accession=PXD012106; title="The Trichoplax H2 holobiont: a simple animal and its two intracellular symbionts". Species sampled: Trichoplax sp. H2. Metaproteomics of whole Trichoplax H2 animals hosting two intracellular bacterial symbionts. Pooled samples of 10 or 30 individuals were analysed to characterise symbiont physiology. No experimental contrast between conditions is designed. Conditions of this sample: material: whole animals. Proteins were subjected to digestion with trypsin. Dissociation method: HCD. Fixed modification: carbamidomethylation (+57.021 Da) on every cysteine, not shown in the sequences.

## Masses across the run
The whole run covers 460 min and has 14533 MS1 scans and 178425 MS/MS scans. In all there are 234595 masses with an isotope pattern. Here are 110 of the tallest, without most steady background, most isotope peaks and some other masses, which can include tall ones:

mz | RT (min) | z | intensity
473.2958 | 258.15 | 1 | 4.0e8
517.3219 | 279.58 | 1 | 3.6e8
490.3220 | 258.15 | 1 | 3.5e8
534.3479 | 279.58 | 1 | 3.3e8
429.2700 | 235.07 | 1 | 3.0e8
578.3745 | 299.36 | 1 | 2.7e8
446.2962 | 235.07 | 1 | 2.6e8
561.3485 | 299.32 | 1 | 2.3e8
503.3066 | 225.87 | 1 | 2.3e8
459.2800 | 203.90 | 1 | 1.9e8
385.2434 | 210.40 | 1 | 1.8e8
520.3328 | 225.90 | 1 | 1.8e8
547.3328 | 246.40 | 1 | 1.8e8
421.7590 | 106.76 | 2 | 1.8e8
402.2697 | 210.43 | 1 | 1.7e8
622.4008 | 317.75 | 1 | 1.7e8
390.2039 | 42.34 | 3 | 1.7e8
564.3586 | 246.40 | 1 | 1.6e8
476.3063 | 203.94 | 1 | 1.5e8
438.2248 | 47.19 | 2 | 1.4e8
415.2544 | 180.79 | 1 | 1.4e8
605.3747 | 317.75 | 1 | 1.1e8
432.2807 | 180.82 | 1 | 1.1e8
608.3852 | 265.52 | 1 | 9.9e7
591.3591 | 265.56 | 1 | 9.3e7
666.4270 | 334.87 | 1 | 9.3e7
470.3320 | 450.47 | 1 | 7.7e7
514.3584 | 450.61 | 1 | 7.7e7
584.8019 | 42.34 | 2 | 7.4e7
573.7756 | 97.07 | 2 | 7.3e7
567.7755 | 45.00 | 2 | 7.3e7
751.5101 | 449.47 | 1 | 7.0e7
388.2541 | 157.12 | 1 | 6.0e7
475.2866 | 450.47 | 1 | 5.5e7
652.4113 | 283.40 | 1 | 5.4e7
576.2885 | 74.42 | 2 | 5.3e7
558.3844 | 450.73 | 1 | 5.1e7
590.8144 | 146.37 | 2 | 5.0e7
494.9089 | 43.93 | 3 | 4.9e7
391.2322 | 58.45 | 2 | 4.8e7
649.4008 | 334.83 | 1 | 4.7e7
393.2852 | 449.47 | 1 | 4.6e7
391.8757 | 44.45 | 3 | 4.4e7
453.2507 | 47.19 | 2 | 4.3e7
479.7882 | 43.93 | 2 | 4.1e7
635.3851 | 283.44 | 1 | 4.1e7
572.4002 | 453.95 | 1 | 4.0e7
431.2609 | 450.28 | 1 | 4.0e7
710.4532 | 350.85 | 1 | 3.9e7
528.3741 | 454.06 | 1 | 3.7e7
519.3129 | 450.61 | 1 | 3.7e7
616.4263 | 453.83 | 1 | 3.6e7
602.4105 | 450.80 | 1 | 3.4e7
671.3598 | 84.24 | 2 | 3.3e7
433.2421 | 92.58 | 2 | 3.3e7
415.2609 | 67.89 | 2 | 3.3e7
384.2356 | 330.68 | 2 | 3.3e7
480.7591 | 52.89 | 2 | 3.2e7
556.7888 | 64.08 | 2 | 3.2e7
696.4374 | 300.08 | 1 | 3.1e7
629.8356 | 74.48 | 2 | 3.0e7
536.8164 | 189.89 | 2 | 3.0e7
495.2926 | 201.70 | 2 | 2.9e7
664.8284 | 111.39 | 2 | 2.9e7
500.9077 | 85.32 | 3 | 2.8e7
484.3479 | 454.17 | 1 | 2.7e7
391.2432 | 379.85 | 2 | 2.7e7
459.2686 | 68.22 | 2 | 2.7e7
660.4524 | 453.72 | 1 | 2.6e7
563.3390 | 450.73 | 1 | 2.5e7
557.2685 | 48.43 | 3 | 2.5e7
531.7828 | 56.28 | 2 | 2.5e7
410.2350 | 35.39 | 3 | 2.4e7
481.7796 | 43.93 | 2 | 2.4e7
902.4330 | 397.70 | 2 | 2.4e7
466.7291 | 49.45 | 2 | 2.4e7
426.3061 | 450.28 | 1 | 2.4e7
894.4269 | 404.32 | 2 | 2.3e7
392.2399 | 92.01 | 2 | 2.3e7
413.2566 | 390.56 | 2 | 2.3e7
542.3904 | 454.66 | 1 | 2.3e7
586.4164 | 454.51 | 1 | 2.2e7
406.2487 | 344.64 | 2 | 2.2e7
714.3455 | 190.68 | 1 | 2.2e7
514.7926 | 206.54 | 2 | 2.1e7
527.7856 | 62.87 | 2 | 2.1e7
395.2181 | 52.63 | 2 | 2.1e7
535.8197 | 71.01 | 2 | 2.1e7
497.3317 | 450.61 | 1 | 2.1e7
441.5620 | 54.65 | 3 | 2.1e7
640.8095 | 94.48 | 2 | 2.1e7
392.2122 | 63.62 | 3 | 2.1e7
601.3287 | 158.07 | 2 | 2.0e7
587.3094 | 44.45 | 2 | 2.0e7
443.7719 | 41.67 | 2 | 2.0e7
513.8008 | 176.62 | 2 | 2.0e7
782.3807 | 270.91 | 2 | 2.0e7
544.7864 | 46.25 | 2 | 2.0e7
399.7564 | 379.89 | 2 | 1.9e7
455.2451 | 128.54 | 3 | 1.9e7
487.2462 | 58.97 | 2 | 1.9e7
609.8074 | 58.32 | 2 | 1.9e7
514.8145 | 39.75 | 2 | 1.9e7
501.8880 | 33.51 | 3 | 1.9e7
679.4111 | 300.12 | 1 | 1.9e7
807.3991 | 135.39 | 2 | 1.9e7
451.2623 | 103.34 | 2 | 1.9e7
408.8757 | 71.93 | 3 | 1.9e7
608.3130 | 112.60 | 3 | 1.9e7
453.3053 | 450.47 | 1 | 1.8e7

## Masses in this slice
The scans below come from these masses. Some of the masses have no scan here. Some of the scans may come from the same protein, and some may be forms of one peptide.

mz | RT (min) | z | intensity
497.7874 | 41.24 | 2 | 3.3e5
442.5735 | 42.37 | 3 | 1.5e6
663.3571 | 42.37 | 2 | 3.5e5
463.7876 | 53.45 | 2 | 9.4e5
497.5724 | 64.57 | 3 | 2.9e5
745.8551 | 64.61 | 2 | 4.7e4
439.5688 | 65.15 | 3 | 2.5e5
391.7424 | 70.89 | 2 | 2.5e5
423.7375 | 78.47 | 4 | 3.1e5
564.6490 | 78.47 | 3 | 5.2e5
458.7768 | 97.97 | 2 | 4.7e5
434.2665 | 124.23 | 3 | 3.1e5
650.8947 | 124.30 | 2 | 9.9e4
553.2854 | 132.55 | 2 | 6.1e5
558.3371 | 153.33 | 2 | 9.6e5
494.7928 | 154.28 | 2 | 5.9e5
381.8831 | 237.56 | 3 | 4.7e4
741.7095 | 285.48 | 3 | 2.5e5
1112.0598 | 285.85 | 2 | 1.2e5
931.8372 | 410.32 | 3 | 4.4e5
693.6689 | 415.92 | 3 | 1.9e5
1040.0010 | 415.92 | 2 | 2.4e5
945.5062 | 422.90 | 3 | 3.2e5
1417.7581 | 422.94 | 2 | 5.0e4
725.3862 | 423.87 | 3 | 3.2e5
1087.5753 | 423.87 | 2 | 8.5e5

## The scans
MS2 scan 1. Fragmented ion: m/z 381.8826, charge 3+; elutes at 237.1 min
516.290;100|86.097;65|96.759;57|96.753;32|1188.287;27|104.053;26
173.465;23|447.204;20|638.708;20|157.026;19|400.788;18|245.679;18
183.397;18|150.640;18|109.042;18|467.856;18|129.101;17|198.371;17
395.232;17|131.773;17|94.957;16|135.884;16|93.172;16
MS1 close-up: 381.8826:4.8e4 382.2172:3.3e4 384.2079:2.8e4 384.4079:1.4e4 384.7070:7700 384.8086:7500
Plausible peptides: no peptide assigned

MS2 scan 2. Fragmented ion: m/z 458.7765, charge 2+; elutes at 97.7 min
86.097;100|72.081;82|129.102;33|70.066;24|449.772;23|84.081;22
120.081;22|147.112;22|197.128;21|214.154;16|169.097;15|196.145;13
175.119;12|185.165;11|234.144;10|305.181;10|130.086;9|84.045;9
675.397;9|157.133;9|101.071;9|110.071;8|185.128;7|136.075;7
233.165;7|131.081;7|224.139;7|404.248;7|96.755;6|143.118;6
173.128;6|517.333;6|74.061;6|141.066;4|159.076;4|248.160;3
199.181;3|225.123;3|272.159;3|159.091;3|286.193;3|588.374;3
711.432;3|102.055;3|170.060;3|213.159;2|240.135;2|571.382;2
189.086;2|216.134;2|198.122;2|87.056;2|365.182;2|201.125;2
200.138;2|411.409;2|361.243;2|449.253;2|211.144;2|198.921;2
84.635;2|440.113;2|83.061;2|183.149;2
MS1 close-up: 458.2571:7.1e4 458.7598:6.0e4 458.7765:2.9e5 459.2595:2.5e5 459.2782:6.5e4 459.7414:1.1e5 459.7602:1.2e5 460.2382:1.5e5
Plausible peptides:
* QLSALVASK [99%]
Labelled peaks:
147.112	y1
234.144	y2
305.181	y3
404.248	y4
517.333	y5
588.374	y6
675.397	y7
129.102	y1-H2O
130.086	y1-NH3
216.134	y2-H2O
224.139	b2-H2O
225.123	b2-NH3
101.071	a1
214.154	a2
449.772	precursor-H2O++
131.081	internal SA-CO
141.066	internal SA-H2O
157.133	internal AL-CO
159.076	internal SA
173.128	internal LS-CO
185.128	internal AL
185.165	internal LV-CO
201.125	internal LS
213.159	internal LV
272.159	internal LSA
72.081	immonium V
84.045	immonium Q-NH3
84.081	immonium K-NH3
86.097	immonium L/I

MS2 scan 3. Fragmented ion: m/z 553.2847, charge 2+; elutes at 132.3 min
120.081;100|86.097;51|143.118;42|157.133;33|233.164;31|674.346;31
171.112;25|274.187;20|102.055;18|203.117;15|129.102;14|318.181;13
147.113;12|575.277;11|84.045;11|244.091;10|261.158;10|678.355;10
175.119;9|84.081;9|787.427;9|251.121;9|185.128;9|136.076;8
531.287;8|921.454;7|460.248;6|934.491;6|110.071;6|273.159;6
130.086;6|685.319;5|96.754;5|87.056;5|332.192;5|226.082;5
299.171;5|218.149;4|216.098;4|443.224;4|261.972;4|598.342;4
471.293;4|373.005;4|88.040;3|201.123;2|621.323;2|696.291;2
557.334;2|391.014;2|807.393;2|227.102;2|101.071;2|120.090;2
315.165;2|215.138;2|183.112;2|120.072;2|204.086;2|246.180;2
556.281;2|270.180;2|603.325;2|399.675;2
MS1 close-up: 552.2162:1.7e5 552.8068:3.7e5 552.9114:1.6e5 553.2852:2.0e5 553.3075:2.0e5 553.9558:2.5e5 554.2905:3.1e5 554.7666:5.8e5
Plausible peptides:
* AINEFAADVR [99%]
Labelled peaks:
175.119	y1
274.187	y2
460.248	y4
531.287	y5
678.355	y6
807.393	y7
921.454	y8
185.128	b2
299.171	b3
575.277	b5
443.224	y4-NH3
157.133	a2
216.098	internal NE-CO
226.082	internal NE-H2O
244.091	internal NE
84.045	immonium E-H2O
86.097	immonium L/I
87.056	immonium N
88.040	immonium D
102.055	immonium E
120.081	immonium F
Likely co-fragmented peptide: AVFIVDQNAK (2+), giving y1 147.113, b2 171.112, y2 218.149, b3 318.181, y3 332.192, y6 674.346, y7 787.427, y8 934.491

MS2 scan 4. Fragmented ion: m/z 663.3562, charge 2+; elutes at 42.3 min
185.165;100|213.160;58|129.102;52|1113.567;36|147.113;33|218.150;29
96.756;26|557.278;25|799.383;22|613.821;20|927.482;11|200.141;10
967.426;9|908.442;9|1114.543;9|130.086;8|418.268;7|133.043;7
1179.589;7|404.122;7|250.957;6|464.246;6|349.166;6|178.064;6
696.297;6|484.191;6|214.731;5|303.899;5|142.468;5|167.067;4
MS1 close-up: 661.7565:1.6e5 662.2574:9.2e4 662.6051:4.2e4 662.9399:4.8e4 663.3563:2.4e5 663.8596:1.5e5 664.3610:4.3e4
Plausible peptides:
* VIADKHEDSLAK [99%]
Labelled peaks:
147.113	y1
218.150	y2
418.268	y4
799.383	y7
927.482	y8
464.246	y8++
1113.567	y10
557.278	y10++
613.821	y11++
213.160	b2
908.442	b8
1179.589	b11
129.102	y1-H2O
130.086	y1-NH3
200.141	y2-H2O
185.165	a2

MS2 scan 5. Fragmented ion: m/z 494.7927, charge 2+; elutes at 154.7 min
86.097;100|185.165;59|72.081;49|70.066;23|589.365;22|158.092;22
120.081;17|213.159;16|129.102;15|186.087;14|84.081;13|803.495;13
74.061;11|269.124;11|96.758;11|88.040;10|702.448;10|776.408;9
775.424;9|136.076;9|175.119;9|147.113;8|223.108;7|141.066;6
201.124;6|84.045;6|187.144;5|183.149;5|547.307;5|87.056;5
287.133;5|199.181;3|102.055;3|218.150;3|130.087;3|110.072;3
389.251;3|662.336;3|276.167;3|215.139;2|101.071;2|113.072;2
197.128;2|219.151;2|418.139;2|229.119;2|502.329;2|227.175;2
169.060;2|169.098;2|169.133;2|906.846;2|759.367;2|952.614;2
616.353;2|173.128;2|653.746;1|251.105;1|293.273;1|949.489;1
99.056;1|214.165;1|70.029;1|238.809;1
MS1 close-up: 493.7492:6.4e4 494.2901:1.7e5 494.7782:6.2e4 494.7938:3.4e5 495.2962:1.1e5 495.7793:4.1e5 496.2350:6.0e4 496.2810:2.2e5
Plausible peptides:
* NATISLLTR [99%]
Labelled peaks:
175.119	y1
276.167	y2
389.251	y3
502.329	y4
589.365	y5
702.448	y6
803.495	y7
186.087	b2
287.133	b3
169.060	b2-NH3
269.124	b3-H2O
87.056	a1
158.092	a2
74.061	immonium T
86.097	immonium L/I

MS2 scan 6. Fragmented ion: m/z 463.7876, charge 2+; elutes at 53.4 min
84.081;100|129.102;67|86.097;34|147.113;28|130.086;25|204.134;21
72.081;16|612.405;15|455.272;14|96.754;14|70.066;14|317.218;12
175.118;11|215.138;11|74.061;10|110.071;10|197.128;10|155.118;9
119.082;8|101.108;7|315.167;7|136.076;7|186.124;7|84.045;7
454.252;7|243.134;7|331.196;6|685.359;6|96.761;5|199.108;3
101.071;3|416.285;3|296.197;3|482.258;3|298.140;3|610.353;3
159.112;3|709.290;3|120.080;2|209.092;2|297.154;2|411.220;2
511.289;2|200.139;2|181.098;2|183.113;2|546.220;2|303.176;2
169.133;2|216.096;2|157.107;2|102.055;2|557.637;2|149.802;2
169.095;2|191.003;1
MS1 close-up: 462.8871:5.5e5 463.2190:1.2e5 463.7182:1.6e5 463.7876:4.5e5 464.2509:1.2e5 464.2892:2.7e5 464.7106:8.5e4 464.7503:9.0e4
Plausible peptides:
* KADPVVLGK [99%]
Labelled peaks:
147.113	y1
204.134	y2
317.218	y3
416.285	y4
612.405	y6
200.139	b2
315.167	b3
511.289	b5
610.353	b6
129.102	y1-H2O
130.086	y1-NH3
186.124	y2-H2O
183.113	b2-NH3
297.154	b3-H2O
298.140	b3-NH3
101.108	a1
455.272	precursor-NH3++
296.197	internal PVV
411.220	internal DPVV
70.066	immonium P
72.081	immonium V
84.081	immonium K-NH3
86.097	immonium L/I

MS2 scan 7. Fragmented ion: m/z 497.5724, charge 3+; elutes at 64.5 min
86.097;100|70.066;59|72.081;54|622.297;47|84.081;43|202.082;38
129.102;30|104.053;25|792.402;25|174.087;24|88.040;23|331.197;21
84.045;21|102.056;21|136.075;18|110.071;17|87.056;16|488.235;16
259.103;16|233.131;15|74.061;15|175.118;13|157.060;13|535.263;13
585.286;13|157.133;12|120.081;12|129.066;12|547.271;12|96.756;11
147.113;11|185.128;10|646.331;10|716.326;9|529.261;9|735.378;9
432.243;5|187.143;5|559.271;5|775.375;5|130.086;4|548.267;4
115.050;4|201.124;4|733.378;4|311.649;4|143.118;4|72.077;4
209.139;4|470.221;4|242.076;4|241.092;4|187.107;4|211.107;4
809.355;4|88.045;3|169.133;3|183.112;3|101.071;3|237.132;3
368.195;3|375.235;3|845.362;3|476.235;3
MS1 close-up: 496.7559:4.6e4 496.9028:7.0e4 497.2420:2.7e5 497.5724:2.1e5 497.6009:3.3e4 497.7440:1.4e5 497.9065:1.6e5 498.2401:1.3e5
Plausible peptides:
* KTEEPMEVDTPSK [99%]
Labelled peaks:
147.113	y1
74.061	y1++
331.197	y3
432.243	y4
547.271	y5
646.331	y6
775.375	y7
488.235	b4
585.286	b5
716.326	b6
845.362	b7
129.102	y1-H2O
130.086	y1-NH3
529.261	y5-H2O
470.221	b4-H2O
70.066	immonium P
72.081	immonium V
84.045	immonium E-H2O
84.081	immonium K-NH3
88.040	immonium D
102.056	immonium E
104.053	immonium M

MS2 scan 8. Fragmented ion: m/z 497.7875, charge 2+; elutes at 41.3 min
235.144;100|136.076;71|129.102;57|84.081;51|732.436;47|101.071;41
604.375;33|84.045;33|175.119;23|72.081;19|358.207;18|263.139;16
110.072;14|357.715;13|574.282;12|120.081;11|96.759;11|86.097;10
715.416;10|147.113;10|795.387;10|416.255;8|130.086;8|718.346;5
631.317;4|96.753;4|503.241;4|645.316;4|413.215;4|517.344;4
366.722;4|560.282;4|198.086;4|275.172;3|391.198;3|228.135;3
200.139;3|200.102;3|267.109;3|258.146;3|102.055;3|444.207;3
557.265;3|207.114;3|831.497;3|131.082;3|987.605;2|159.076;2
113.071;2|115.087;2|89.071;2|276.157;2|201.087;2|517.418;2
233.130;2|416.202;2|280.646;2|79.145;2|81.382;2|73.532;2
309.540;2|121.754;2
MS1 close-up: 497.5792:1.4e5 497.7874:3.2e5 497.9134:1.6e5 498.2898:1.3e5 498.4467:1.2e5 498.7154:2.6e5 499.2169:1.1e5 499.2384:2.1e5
Plausible peptides:
* YVQSTLKR [98%]
Labelled peaks:
175.119	y1
517.344	y4
604.375	y5
732.436	y6
366.722	y6++
831.497	y7
416.255	y7++
263.139	b2
391.198	b3
715.416	y6-NH3
357.715	y6-H2O++
358.207	y6-NH3++
235.144	a2
200.139	internal VQ-CO
228.135	internal VQ
72.081	immonium V
84.045	immonium Q-NH3
84.081	immonium K-NH3
86.097	immonium L/I
101.071	immonium Q
136.076	immonium Y
Likely co-fragmented peptide: KSSAEAAQSAFHEK (3+), giving y1 147.113, y2 276.157, y3 413.215, y4 560.282, b6 574.282, y5 631.317, b7 645.316, y6 718.346

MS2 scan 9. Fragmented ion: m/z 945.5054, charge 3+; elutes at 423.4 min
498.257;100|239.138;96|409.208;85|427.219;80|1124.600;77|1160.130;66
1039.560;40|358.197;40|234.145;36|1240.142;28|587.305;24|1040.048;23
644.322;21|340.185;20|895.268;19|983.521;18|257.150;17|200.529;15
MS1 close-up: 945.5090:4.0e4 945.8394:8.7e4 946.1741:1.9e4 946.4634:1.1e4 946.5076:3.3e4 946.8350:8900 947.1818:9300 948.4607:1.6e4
Plausible peptides:
* [Acetyl]-TLTSAAGIISLLEEEDTQLKNFALSK [90%]
Labelled peaks:
234.145	y2
1039.560	y18++
1124.600	y20++
1160.130	y21++
257.150	b2
358.197	b3
587.305	b6
644.322	b7
239.138	b2-H2O
340.185	b3-H2O
427.219	b4-H2O
498.257	b5-H2O

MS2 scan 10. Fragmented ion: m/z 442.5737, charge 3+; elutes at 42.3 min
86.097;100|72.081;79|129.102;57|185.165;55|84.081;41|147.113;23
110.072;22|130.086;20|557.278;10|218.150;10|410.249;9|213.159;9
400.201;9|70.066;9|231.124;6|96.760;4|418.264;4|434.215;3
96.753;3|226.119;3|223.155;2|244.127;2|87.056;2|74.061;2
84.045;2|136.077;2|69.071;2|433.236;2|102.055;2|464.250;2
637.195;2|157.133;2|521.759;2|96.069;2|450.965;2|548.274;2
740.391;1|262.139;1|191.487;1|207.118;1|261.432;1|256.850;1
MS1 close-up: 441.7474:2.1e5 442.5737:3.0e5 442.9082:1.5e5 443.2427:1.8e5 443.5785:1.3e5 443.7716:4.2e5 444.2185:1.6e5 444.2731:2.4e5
The same neutral mass as scan 4, at another charge and at about the same time. Shared peaks include that scan's b2, y1, y2, y4, y8++ and y10++.
Plausible peptides:
* VIADKHEDSLAK [99%]
Labelled peaks:
147.113	y1
74.061	y1++
218.150	y2
418.264	y4
400.201	y7++
464.250	y8++
521.759	y9++
557.278	y10++
213.159	b2
129.102	y1-H2O
130.086	y1-NH3
548.274	y10-H2O++
185.165	a2
244.127	internal DK
72.081	immonium V
84.045	immonium E-H2O
84.081	immonium K-NH3
86.097	immonium L/I
102.055	immonium E
110.072	immonium H

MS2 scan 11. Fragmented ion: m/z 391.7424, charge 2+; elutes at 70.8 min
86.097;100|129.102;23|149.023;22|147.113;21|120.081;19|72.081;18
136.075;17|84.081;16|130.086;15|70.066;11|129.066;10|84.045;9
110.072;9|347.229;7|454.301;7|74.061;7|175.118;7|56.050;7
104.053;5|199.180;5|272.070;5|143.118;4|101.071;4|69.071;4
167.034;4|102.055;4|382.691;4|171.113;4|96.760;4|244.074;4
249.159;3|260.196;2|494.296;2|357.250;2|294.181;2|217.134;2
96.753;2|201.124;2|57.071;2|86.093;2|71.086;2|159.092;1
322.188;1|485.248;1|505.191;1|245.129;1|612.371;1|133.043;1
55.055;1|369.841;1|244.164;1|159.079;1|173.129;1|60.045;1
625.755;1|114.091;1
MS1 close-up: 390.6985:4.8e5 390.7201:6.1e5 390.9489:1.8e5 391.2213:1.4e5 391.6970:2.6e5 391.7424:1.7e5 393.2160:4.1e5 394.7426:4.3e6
Plausible peptides:
* LGSAPPIK [75%]
Labelled peaks:
147.113	y1
260.196	y2
357.250	y3
454.301	y4
612.371	y6
171.113	b2
129.102	y1-H2O
130.086	y1-NH3
143.118	a2
60.045	immonium S
70.066	immonium P
84.081	immonium K-NH3
86.097	immonium L/I

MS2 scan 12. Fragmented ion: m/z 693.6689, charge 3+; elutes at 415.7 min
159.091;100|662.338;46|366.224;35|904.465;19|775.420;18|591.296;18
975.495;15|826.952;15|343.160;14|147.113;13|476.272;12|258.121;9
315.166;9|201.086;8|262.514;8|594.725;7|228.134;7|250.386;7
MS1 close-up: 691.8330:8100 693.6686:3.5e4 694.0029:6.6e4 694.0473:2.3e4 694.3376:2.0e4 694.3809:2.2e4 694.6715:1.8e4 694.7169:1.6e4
Plausible peptides:
* LNDVVDDFWAEIADSIEK [99%]
Labelled peaks:
147.113	y1
476.272	y4
591.296	y5
662.338	y6
775.420	y7
904.465	y8
975.495	y9
228.134	b2
343.160	b3
315.166	a3
201.086	internal AE
258.121	internal WA
159.091	immonium W

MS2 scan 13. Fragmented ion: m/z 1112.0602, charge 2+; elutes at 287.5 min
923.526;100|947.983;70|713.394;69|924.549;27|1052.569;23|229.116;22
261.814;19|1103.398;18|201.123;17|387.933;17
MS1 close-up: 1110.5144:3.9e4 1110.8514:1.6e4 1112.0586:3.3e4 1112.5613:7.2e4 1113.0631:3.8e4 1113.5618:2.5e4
Plausible peptides:
* DLTPGESQETLEPLPDVNIR [60%]
Labelled peaks:
713.394	y6
923.526	y8
1052.569	y9
229.116	b2
201.123	a2

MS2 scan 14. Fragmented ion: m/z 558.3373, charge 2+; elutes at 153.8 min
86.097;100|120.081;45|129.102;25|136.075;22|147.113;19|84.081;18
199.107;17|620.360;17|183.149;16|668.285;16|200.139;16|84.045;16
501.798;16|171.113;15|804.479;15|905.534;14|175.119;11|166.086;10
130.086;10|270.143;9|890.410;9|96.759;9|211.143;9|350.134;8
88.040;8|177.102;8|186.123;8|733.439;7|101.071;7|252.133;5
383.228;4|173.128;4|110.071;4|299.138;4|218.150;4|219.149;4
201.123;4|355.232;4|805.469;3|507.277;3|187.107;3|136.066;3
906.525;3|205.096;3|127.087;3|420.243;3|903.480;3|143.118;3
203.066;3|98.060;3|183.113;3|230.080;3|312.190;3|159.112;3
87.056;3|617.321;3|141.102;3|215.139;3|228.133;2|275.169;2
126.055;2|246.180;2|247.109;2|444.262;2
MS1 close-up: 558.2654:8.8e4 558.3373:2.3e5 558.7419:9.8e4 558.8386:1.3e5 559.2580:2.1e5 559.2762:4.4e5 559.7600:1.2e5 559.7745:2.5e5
Plausible peptides:
* IPTAILSTTAK [99%]
Labelled peaks:
147.113	y1
218.150	y2
420.243	y4
507.277	y5
620.360	y6
733.439	y7
804.479	y8
905.534	y9
501.798	y10++
211.143	b2
312.190	b3
383.228	b4
129.102	y1-H2O
130.086	y1-NH3
200.139	y2-H2O
201.123	y2-NH3
444.262	y9-H2O++
183.149	a2
355.232	a4
171.113	internal PT-CO
199.107	internal PT
252.133	internal PTA-H2O
270.143	internal PTA
84.081	immonium K-NH3
86.097	immonium L/I

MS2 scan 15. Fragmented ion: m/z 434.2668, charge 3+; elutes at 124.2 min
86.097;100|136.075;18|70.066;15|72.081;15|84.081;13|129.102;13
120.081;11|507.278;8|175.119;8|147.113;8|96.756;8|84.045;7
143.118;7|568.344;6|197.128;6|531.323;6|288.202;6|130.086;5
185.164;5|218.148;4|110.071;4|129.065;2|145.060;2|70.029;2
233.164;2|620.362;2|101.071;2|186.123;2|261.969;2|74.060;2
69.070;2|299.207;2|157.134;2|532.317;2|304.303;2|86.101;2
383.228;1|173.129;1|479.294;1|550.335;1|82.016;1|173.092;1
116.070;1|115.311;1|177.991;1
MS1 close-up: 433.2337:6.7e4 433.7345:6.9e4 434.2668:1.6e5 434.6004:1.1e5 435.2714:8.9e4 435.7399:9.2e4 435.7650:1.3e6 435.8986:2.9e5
Compared with scan 14, the neutral mass is about 185.12 Da heavier. Shared peaks include scan 14's y1, y2, y5 and y6. Shifted by that mass: that scan's b4 to 568.344 (b6 here).
Plausible peptides:
* GKIPTAILSTTAK [99%]
Labelled peaks:
147.113	y1
74.060	y1++
218.148	y2
507.278	y5
620.362	y6
186.123	b2
299.207	b3
568.344	b6
129.102	y1-H2O
130.086	y1-NH3
479.294	b5-H2O
550.335	b6-H2O
173.092	internal TA
383.228	internal IPTA
70.066	immonium P
84.081	immonium K-NH3
86.097	immonium L/I

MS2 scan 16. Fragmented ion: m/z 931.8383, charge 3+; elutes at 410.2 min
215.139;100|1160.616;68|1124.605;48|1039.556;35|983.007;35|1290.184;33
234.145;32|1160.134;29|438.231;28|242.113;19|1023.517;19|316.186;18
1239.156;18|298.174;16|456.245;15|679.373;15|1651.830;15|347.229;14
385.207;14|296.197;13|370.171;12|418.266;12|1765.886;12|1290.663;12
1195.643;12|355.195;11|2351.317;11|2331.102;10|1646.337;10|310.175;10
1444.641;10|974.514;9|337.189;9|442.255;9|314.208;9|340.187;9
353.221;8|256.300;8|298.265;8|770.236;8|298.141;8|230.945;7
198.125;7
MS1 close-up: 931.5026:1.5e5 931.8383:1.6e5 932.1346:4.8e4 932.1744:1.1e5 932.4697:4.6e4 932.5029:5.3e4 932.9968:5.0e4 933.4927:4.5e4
Plausible peptides:
* TLTSAAGIISLLEEEDTQLKNFALSK as its M+1 isotope [90%]
Labelled peaks:
234.145	y2
347.229	y3
418.266	y4
679.373	y6
340.187	y6++
1651.830	y14
983.007	y17++
1039.556	y18++
1124.605	y20++
1160.134	y21++
1195.643	y22++
1239.156	y23++
215.139	b2
316.186	b3
298.174	b3-H2O
385.207	b4-H2O
456.245	b5-H2O
296.197	internal IIS-H2O
314.208	internal IIS

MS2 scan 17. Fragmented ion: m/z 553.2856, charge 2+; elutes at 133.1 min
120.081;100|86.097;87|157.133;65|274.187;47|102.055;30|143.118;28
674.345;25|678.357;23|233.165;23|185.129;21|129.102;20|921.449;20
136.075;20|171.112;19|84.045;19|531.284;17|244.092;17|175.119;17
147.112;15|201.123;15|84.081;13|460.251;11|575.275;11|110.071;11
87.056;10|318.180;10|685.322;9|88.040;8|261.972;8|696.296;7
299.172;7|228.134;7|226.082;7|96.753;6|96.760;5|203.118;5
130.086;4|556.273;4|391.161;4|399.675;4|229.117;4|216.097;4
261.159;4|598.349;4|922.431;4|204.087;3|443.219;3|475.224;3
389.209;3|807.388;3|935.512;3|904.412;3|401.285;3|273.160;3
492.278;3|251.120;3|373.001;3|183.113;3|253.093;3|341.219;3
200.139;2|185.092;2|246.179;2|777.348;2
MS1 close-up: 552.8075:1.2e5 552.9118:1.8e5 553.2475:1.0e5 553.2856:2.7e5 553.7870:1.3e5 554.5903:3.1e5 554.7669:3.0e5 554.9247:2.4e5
Same precursor as scan 3. Recurring here: that scan's b5, y1, y2, y4, y5, y6, y7 and y8.
Plausible peptides:
* AINEFAADVR [99%]
Labelled peaks:
175.119	y1
274.187	y2
389.209	y3
460.251	y4
531.284	y5
678.357	y6
807.388	y7
921.449	y8
185.129	b2
299.172	b3
575.275	b5
443.219	y4-NH3
904.412	y8-NH3
157.133	a2
200.139	internal IN-CO
216.097	internal NE-CO
226.082	internal NE-H2O
228.134	internal IN
244.092	internal NE
391.161	internal NEF
84.045	immonium E-H2O
86.097	immonium L/I
87.056	immonium N
88.040	immonium D
102.055	immonium E
120.081	immonium F

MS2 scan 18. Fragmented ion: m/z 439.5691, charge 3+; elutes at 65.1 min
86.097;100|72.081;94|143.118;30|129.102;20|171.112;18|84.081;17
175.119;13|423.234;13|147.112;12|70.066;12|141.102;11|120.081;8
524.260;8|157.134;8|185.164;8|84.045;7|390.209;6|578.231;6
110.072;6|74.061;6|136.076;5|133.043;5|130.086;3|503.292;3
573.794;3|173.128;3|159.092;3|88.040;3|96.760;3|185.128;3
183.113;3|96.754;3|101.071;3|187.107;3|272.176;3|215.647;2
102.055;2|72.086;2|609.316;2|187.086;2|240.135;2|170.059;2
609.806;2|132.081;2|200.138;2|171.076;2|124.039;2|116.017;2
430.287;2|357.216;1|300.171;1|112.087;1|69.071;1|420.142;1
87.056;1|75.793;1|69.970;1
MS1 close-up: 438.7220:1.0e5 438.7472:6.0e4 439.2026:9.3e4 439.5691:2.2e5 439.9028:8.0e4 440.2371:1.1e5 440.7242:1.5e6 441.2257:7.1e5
Plausible peptides:
* VAVSDVNSDVRR [99%]
Labelled peaks:
175.119	y1
430.287	y3
215.647	y3++
423.234	y7++
524.260	y9++
573.794	y10++
609.316	y11++
171.112	b2
357.216	b4
143.118	a2
72.081	immonium V
87.056	immonium N
88.040	immonium D
112.087	immonium R-NH3

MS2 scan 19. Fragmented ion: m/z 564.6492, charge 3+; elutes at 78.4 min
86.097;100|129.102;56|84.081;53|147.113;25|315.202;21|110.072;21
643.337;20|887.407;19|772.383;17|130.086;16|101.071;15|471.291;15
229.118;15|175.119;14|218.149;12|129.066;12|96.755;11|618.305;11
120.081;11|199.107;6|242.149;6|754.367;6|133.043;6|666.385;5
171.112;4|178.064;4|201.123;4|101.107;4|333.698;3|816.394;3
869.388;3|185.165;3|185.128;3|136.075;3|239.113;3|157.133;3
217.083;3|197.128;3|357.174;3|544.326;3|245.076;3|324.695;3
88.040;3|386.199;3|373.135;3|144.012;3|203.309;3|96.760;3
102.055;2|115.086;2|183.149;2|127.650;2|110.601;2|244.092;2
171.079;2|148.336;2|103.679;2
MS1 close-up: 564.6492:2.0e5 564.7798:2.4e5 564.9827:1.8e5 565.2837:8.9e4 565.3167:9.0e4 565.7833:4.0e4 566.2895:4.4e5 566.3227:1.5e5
Plausible peptides:
* KADTTTPTPIHTIPAK [90%]
Labelled peaks:
147.113	y1
218.149	y2
315.202	y3
666.385	y6
333.698	y6++
618.305	b6
816.394	b8
129.102	y1-H2O
130.086	y1-NH3
201.123	y2-NH3
324.695	y6-H2O++
101.107	a1
84.081	immonium K-NH3
86.097	immonium L/I
88.040	immonium D
110.072	immonium H

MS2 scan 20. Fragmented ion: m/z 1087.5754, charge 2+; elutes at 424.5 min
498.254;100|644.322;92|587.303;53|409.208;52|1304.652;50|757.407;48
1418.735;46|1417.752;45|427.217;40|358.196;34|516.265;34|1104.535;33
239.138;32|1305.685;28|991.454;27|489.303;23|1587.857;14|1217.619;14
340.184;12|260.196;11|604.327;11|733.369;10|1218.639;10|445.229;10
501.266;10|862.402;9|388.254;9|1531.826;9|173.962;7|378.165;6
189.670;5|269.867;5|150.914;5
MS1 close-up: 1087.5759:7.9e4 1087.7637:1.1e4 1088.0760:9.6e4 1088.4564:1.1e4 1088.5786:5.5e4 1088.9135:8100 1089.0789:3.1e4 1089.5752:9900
Relative to scan 9, this peptide measures about 660.36 Da lighter. Recurring here: that scan's b3, b6 and b7.
Plausible peptides:
* [Acetyl]-TLTSAAGIISLLEEEDTQLK [99%]
Labelled peaks:
260.196	y2
388.254	y3
489.303	y4
604.327	y5
733.369	y6
991.454	y8
1104.535	y9
1217.619	y10
1304.652	y11
1587.857	y14
358.196	b3
445.229	b4
516.265	b5
587.303	b6
644.322	b7
757.407	b8
239.138	b2-H2O
340.184	b3-H2O
427.217	b4-H2O
498.254	b5-H2O

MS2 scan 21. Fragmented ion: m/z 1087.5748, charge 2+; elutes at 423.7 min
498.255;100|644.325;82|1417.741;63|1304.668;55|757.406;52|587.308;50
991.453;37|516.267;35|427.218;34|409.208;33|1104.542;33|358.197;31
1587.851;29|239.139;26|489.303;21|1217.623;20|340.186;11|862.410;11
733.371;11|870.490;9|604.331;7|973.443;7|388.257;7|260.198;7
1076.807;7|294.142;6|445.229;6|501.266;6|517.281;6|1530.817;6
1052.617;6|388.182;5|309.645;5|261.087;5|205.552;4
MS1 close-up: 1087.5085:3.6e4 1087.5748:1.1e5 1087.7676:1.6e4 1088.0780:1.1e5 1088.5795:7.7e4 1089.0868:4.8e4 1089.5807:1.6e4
Same precursor as scan 20. Shared peaks include scan 20's y4, y5, y6, y8, y9, y10, y11 and y14.
Plausible peptides:
* [Acetyl]-TLTSAAGIISLLEEEDTQLK [99%]
Labelled peaks:
260.198	y2
388.257	y3
489.303	y4
604.331	y5
733.371	y6
862.410	y7
991.453	y8
1104.542	y9
1217.623	y10
1304.668	y11
1417.741	y12
1530.817	y13
1587.851	y14
358.197	b3
445.229	b4
516.267	b5
587.308	b6
644.325	b7
757.406	b8
870.490	b9
973.443	y8-H2O
239.139	b2-H2O
340.186	b3-H2O
427.218	b4-H2O
498.255	b5-H2O

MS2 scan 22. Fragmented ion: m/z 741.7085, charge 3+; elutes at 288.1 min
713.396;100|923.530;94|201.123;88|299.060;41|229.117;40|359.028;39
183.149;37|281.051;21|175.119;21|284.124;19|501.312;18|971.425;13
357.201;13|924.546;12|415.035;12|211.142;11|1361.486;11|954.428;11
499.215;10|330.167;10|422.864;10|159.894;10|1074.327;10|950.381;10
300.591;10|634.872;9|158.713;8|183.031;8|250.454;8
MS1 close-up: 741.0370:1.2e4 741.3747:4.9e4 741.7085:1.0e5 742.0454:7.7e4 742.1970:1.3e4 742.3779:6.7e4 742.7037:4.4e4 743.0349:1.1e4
Plausible peptides:
* DLTPGESQETLEPLPDVNIR [90%]
Labelled peaks:
175.119	y1
501.312	y4
713.396	y6
357.201	y6++
923.530	y8
229.117	b2
330.167	b3
201.123	a2
183.149	internal PL-CO
211.142	internal PL
284.124	internal PGE
499.215	internal PGESQ

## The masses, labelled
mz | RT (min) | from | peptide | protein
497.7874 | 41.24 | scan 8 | YVQSTLKR | Uncharacterized protein (B3RN78)
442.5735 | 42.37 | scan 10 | VIADKHEDSLAK | 26S proteasome non-ATPase regulatory subunit 1 (B3S5N5)
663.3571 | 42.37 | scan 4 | VIADKHEDSLAK | 26S proteasome non-ATPase regulatory subunit 1 (B3S5N5)
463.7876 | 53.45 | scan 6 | KADPVVLGK | Uncharacterized protein (B3RN78)
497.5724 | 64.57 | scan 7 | KTEEPMEVDTPSK | 26S proteasome non-ATPase regulatory subunit 1 (B3S5N5)
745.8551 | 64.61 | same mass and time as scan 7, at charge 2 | KTEEPMEVDTPSK | 26S proteasome non-ATPase regulatory subunit 1 (B3S5N5)
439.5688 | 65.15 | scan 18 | VAVSDVNSDVRR | 26S proteasome non-ATPase regulatory subunit 1 (B3S5N5)
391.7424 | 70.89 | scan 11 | LGSAPPIK (uncertain) | Uncharacterized protein (B3RN78), if the peptide is right
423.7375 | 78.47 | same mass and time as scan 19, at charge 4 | KADTTTPTPIHTIPAK | Uncharacterized protein (B3RN78)
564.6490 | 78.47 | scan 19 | KADTTTPTPIHTIPAK | Uncharacterized protein (B3RN78)
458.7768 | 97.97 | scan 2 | QLSALVASK | 26S proteasome non-ATPase regulatory subunit 1 (B3S5N5)
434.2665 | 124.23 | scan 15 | GKIPTAILSTTAK | 26S proteasome non-ATPase regulatory subunit 1 (B3S5N5)
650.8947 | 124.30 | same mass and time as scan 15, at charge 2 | GKIPTAILSTTAK | 26S proteasome non-ATPase regulatory subunit 1 (B3S5N5)
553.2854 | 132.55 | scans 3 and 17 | AINEFAADVR | Uncharacterized protein (B3RN78)
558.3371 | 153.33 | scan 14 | IPTAILSTTAK | 26S proteasome non-ATPase regulatory subunit 1 (B3S5N5)
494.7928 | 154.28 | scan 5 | NATISLLTR | 26S proteasome non-ATPase regulatory subunit 1 (B3S5N5)
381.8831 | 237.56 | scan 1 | not assigned | -
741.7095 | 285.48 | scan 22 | DLTPGESQETLEPLPDVNIR | 26S proteasome non-ATPase regulatory subunit 1 (B3S5N5)
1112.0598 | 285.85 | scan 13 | DLTPGESQETLEPLPDVNIR (uncertain) | 26S proteasome non-ATPase regulatory subunit 1 (B3S5N5), if the peptide is right
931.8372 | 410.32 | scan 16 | TLTSAAGIISLLEEEDTQLKNFALSK as its M+1 isotope | 26S proteasome non-ATPase regulatory subunit 1 (B3S5N5)
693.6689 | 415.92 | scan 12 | LNDVVDDFWAEIADSIEK | 26S proteasome non-ATPase regulatory subunit 1 (B3S5N5)
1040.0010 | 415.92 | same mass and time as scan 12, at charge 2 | LNDVVDDFWAEIADSIEK | 26S proteasome non-ATPase regulatory subunit 1 (B3S5N5)
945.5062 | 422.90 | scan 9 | [Acetyl]-TLTSAAGIISLLEEEDTQLKNFALSK | 26S proteasome non-ATPase regulatory subunit 1 (B3S5N5)
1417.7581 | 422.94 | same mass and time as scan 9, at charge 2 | [Acetyl]-TLTSAAGIISLLEEEDTQLKNFALSK | 26S proteasome non-ATPase regulatory subunit 1 (B3S5N5)
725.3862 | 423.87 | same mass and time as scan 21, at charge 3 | [Acetyl]-TLTSAAGIISLLEEEDTQLK | 26S proteasome non-ATPase regulatory subunit 1 (B3S5N5)
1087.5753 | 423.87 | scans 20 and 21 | [Acetyl]-TLTSAAGIISLLEEEDTQLK | 26S proteasome non-ATPase regulatory subunit 1 (B3S5N5)

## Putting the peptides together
- Scans 2, 4, 5, 7, 9, 10, 12, 14, 15, 16, 18, 20, 21 and 22: 11 peptides of 26S proteasome non-ATPase regulatory subunit 1 (TRIADDRAFT_64198, B3S5N5, Trichoplax adhaerens). These scans cover residues 2-45, 59-67, 617-628, 728-739, 755-763, 838-850, 870-882 and 935-954 of its 973 residues. Scan 13 may belong here too.
- Scans 3, 6, 8, 17 and 19: 4 peptides of Uncharacterized protein (TRIADDRAFT_20501, B3RN78, Trichoplax adhaerens). These scans cover residues 127-142, 212-221, 371-378 and 386-394 of its 470 residues. Scan 11 may belong here too.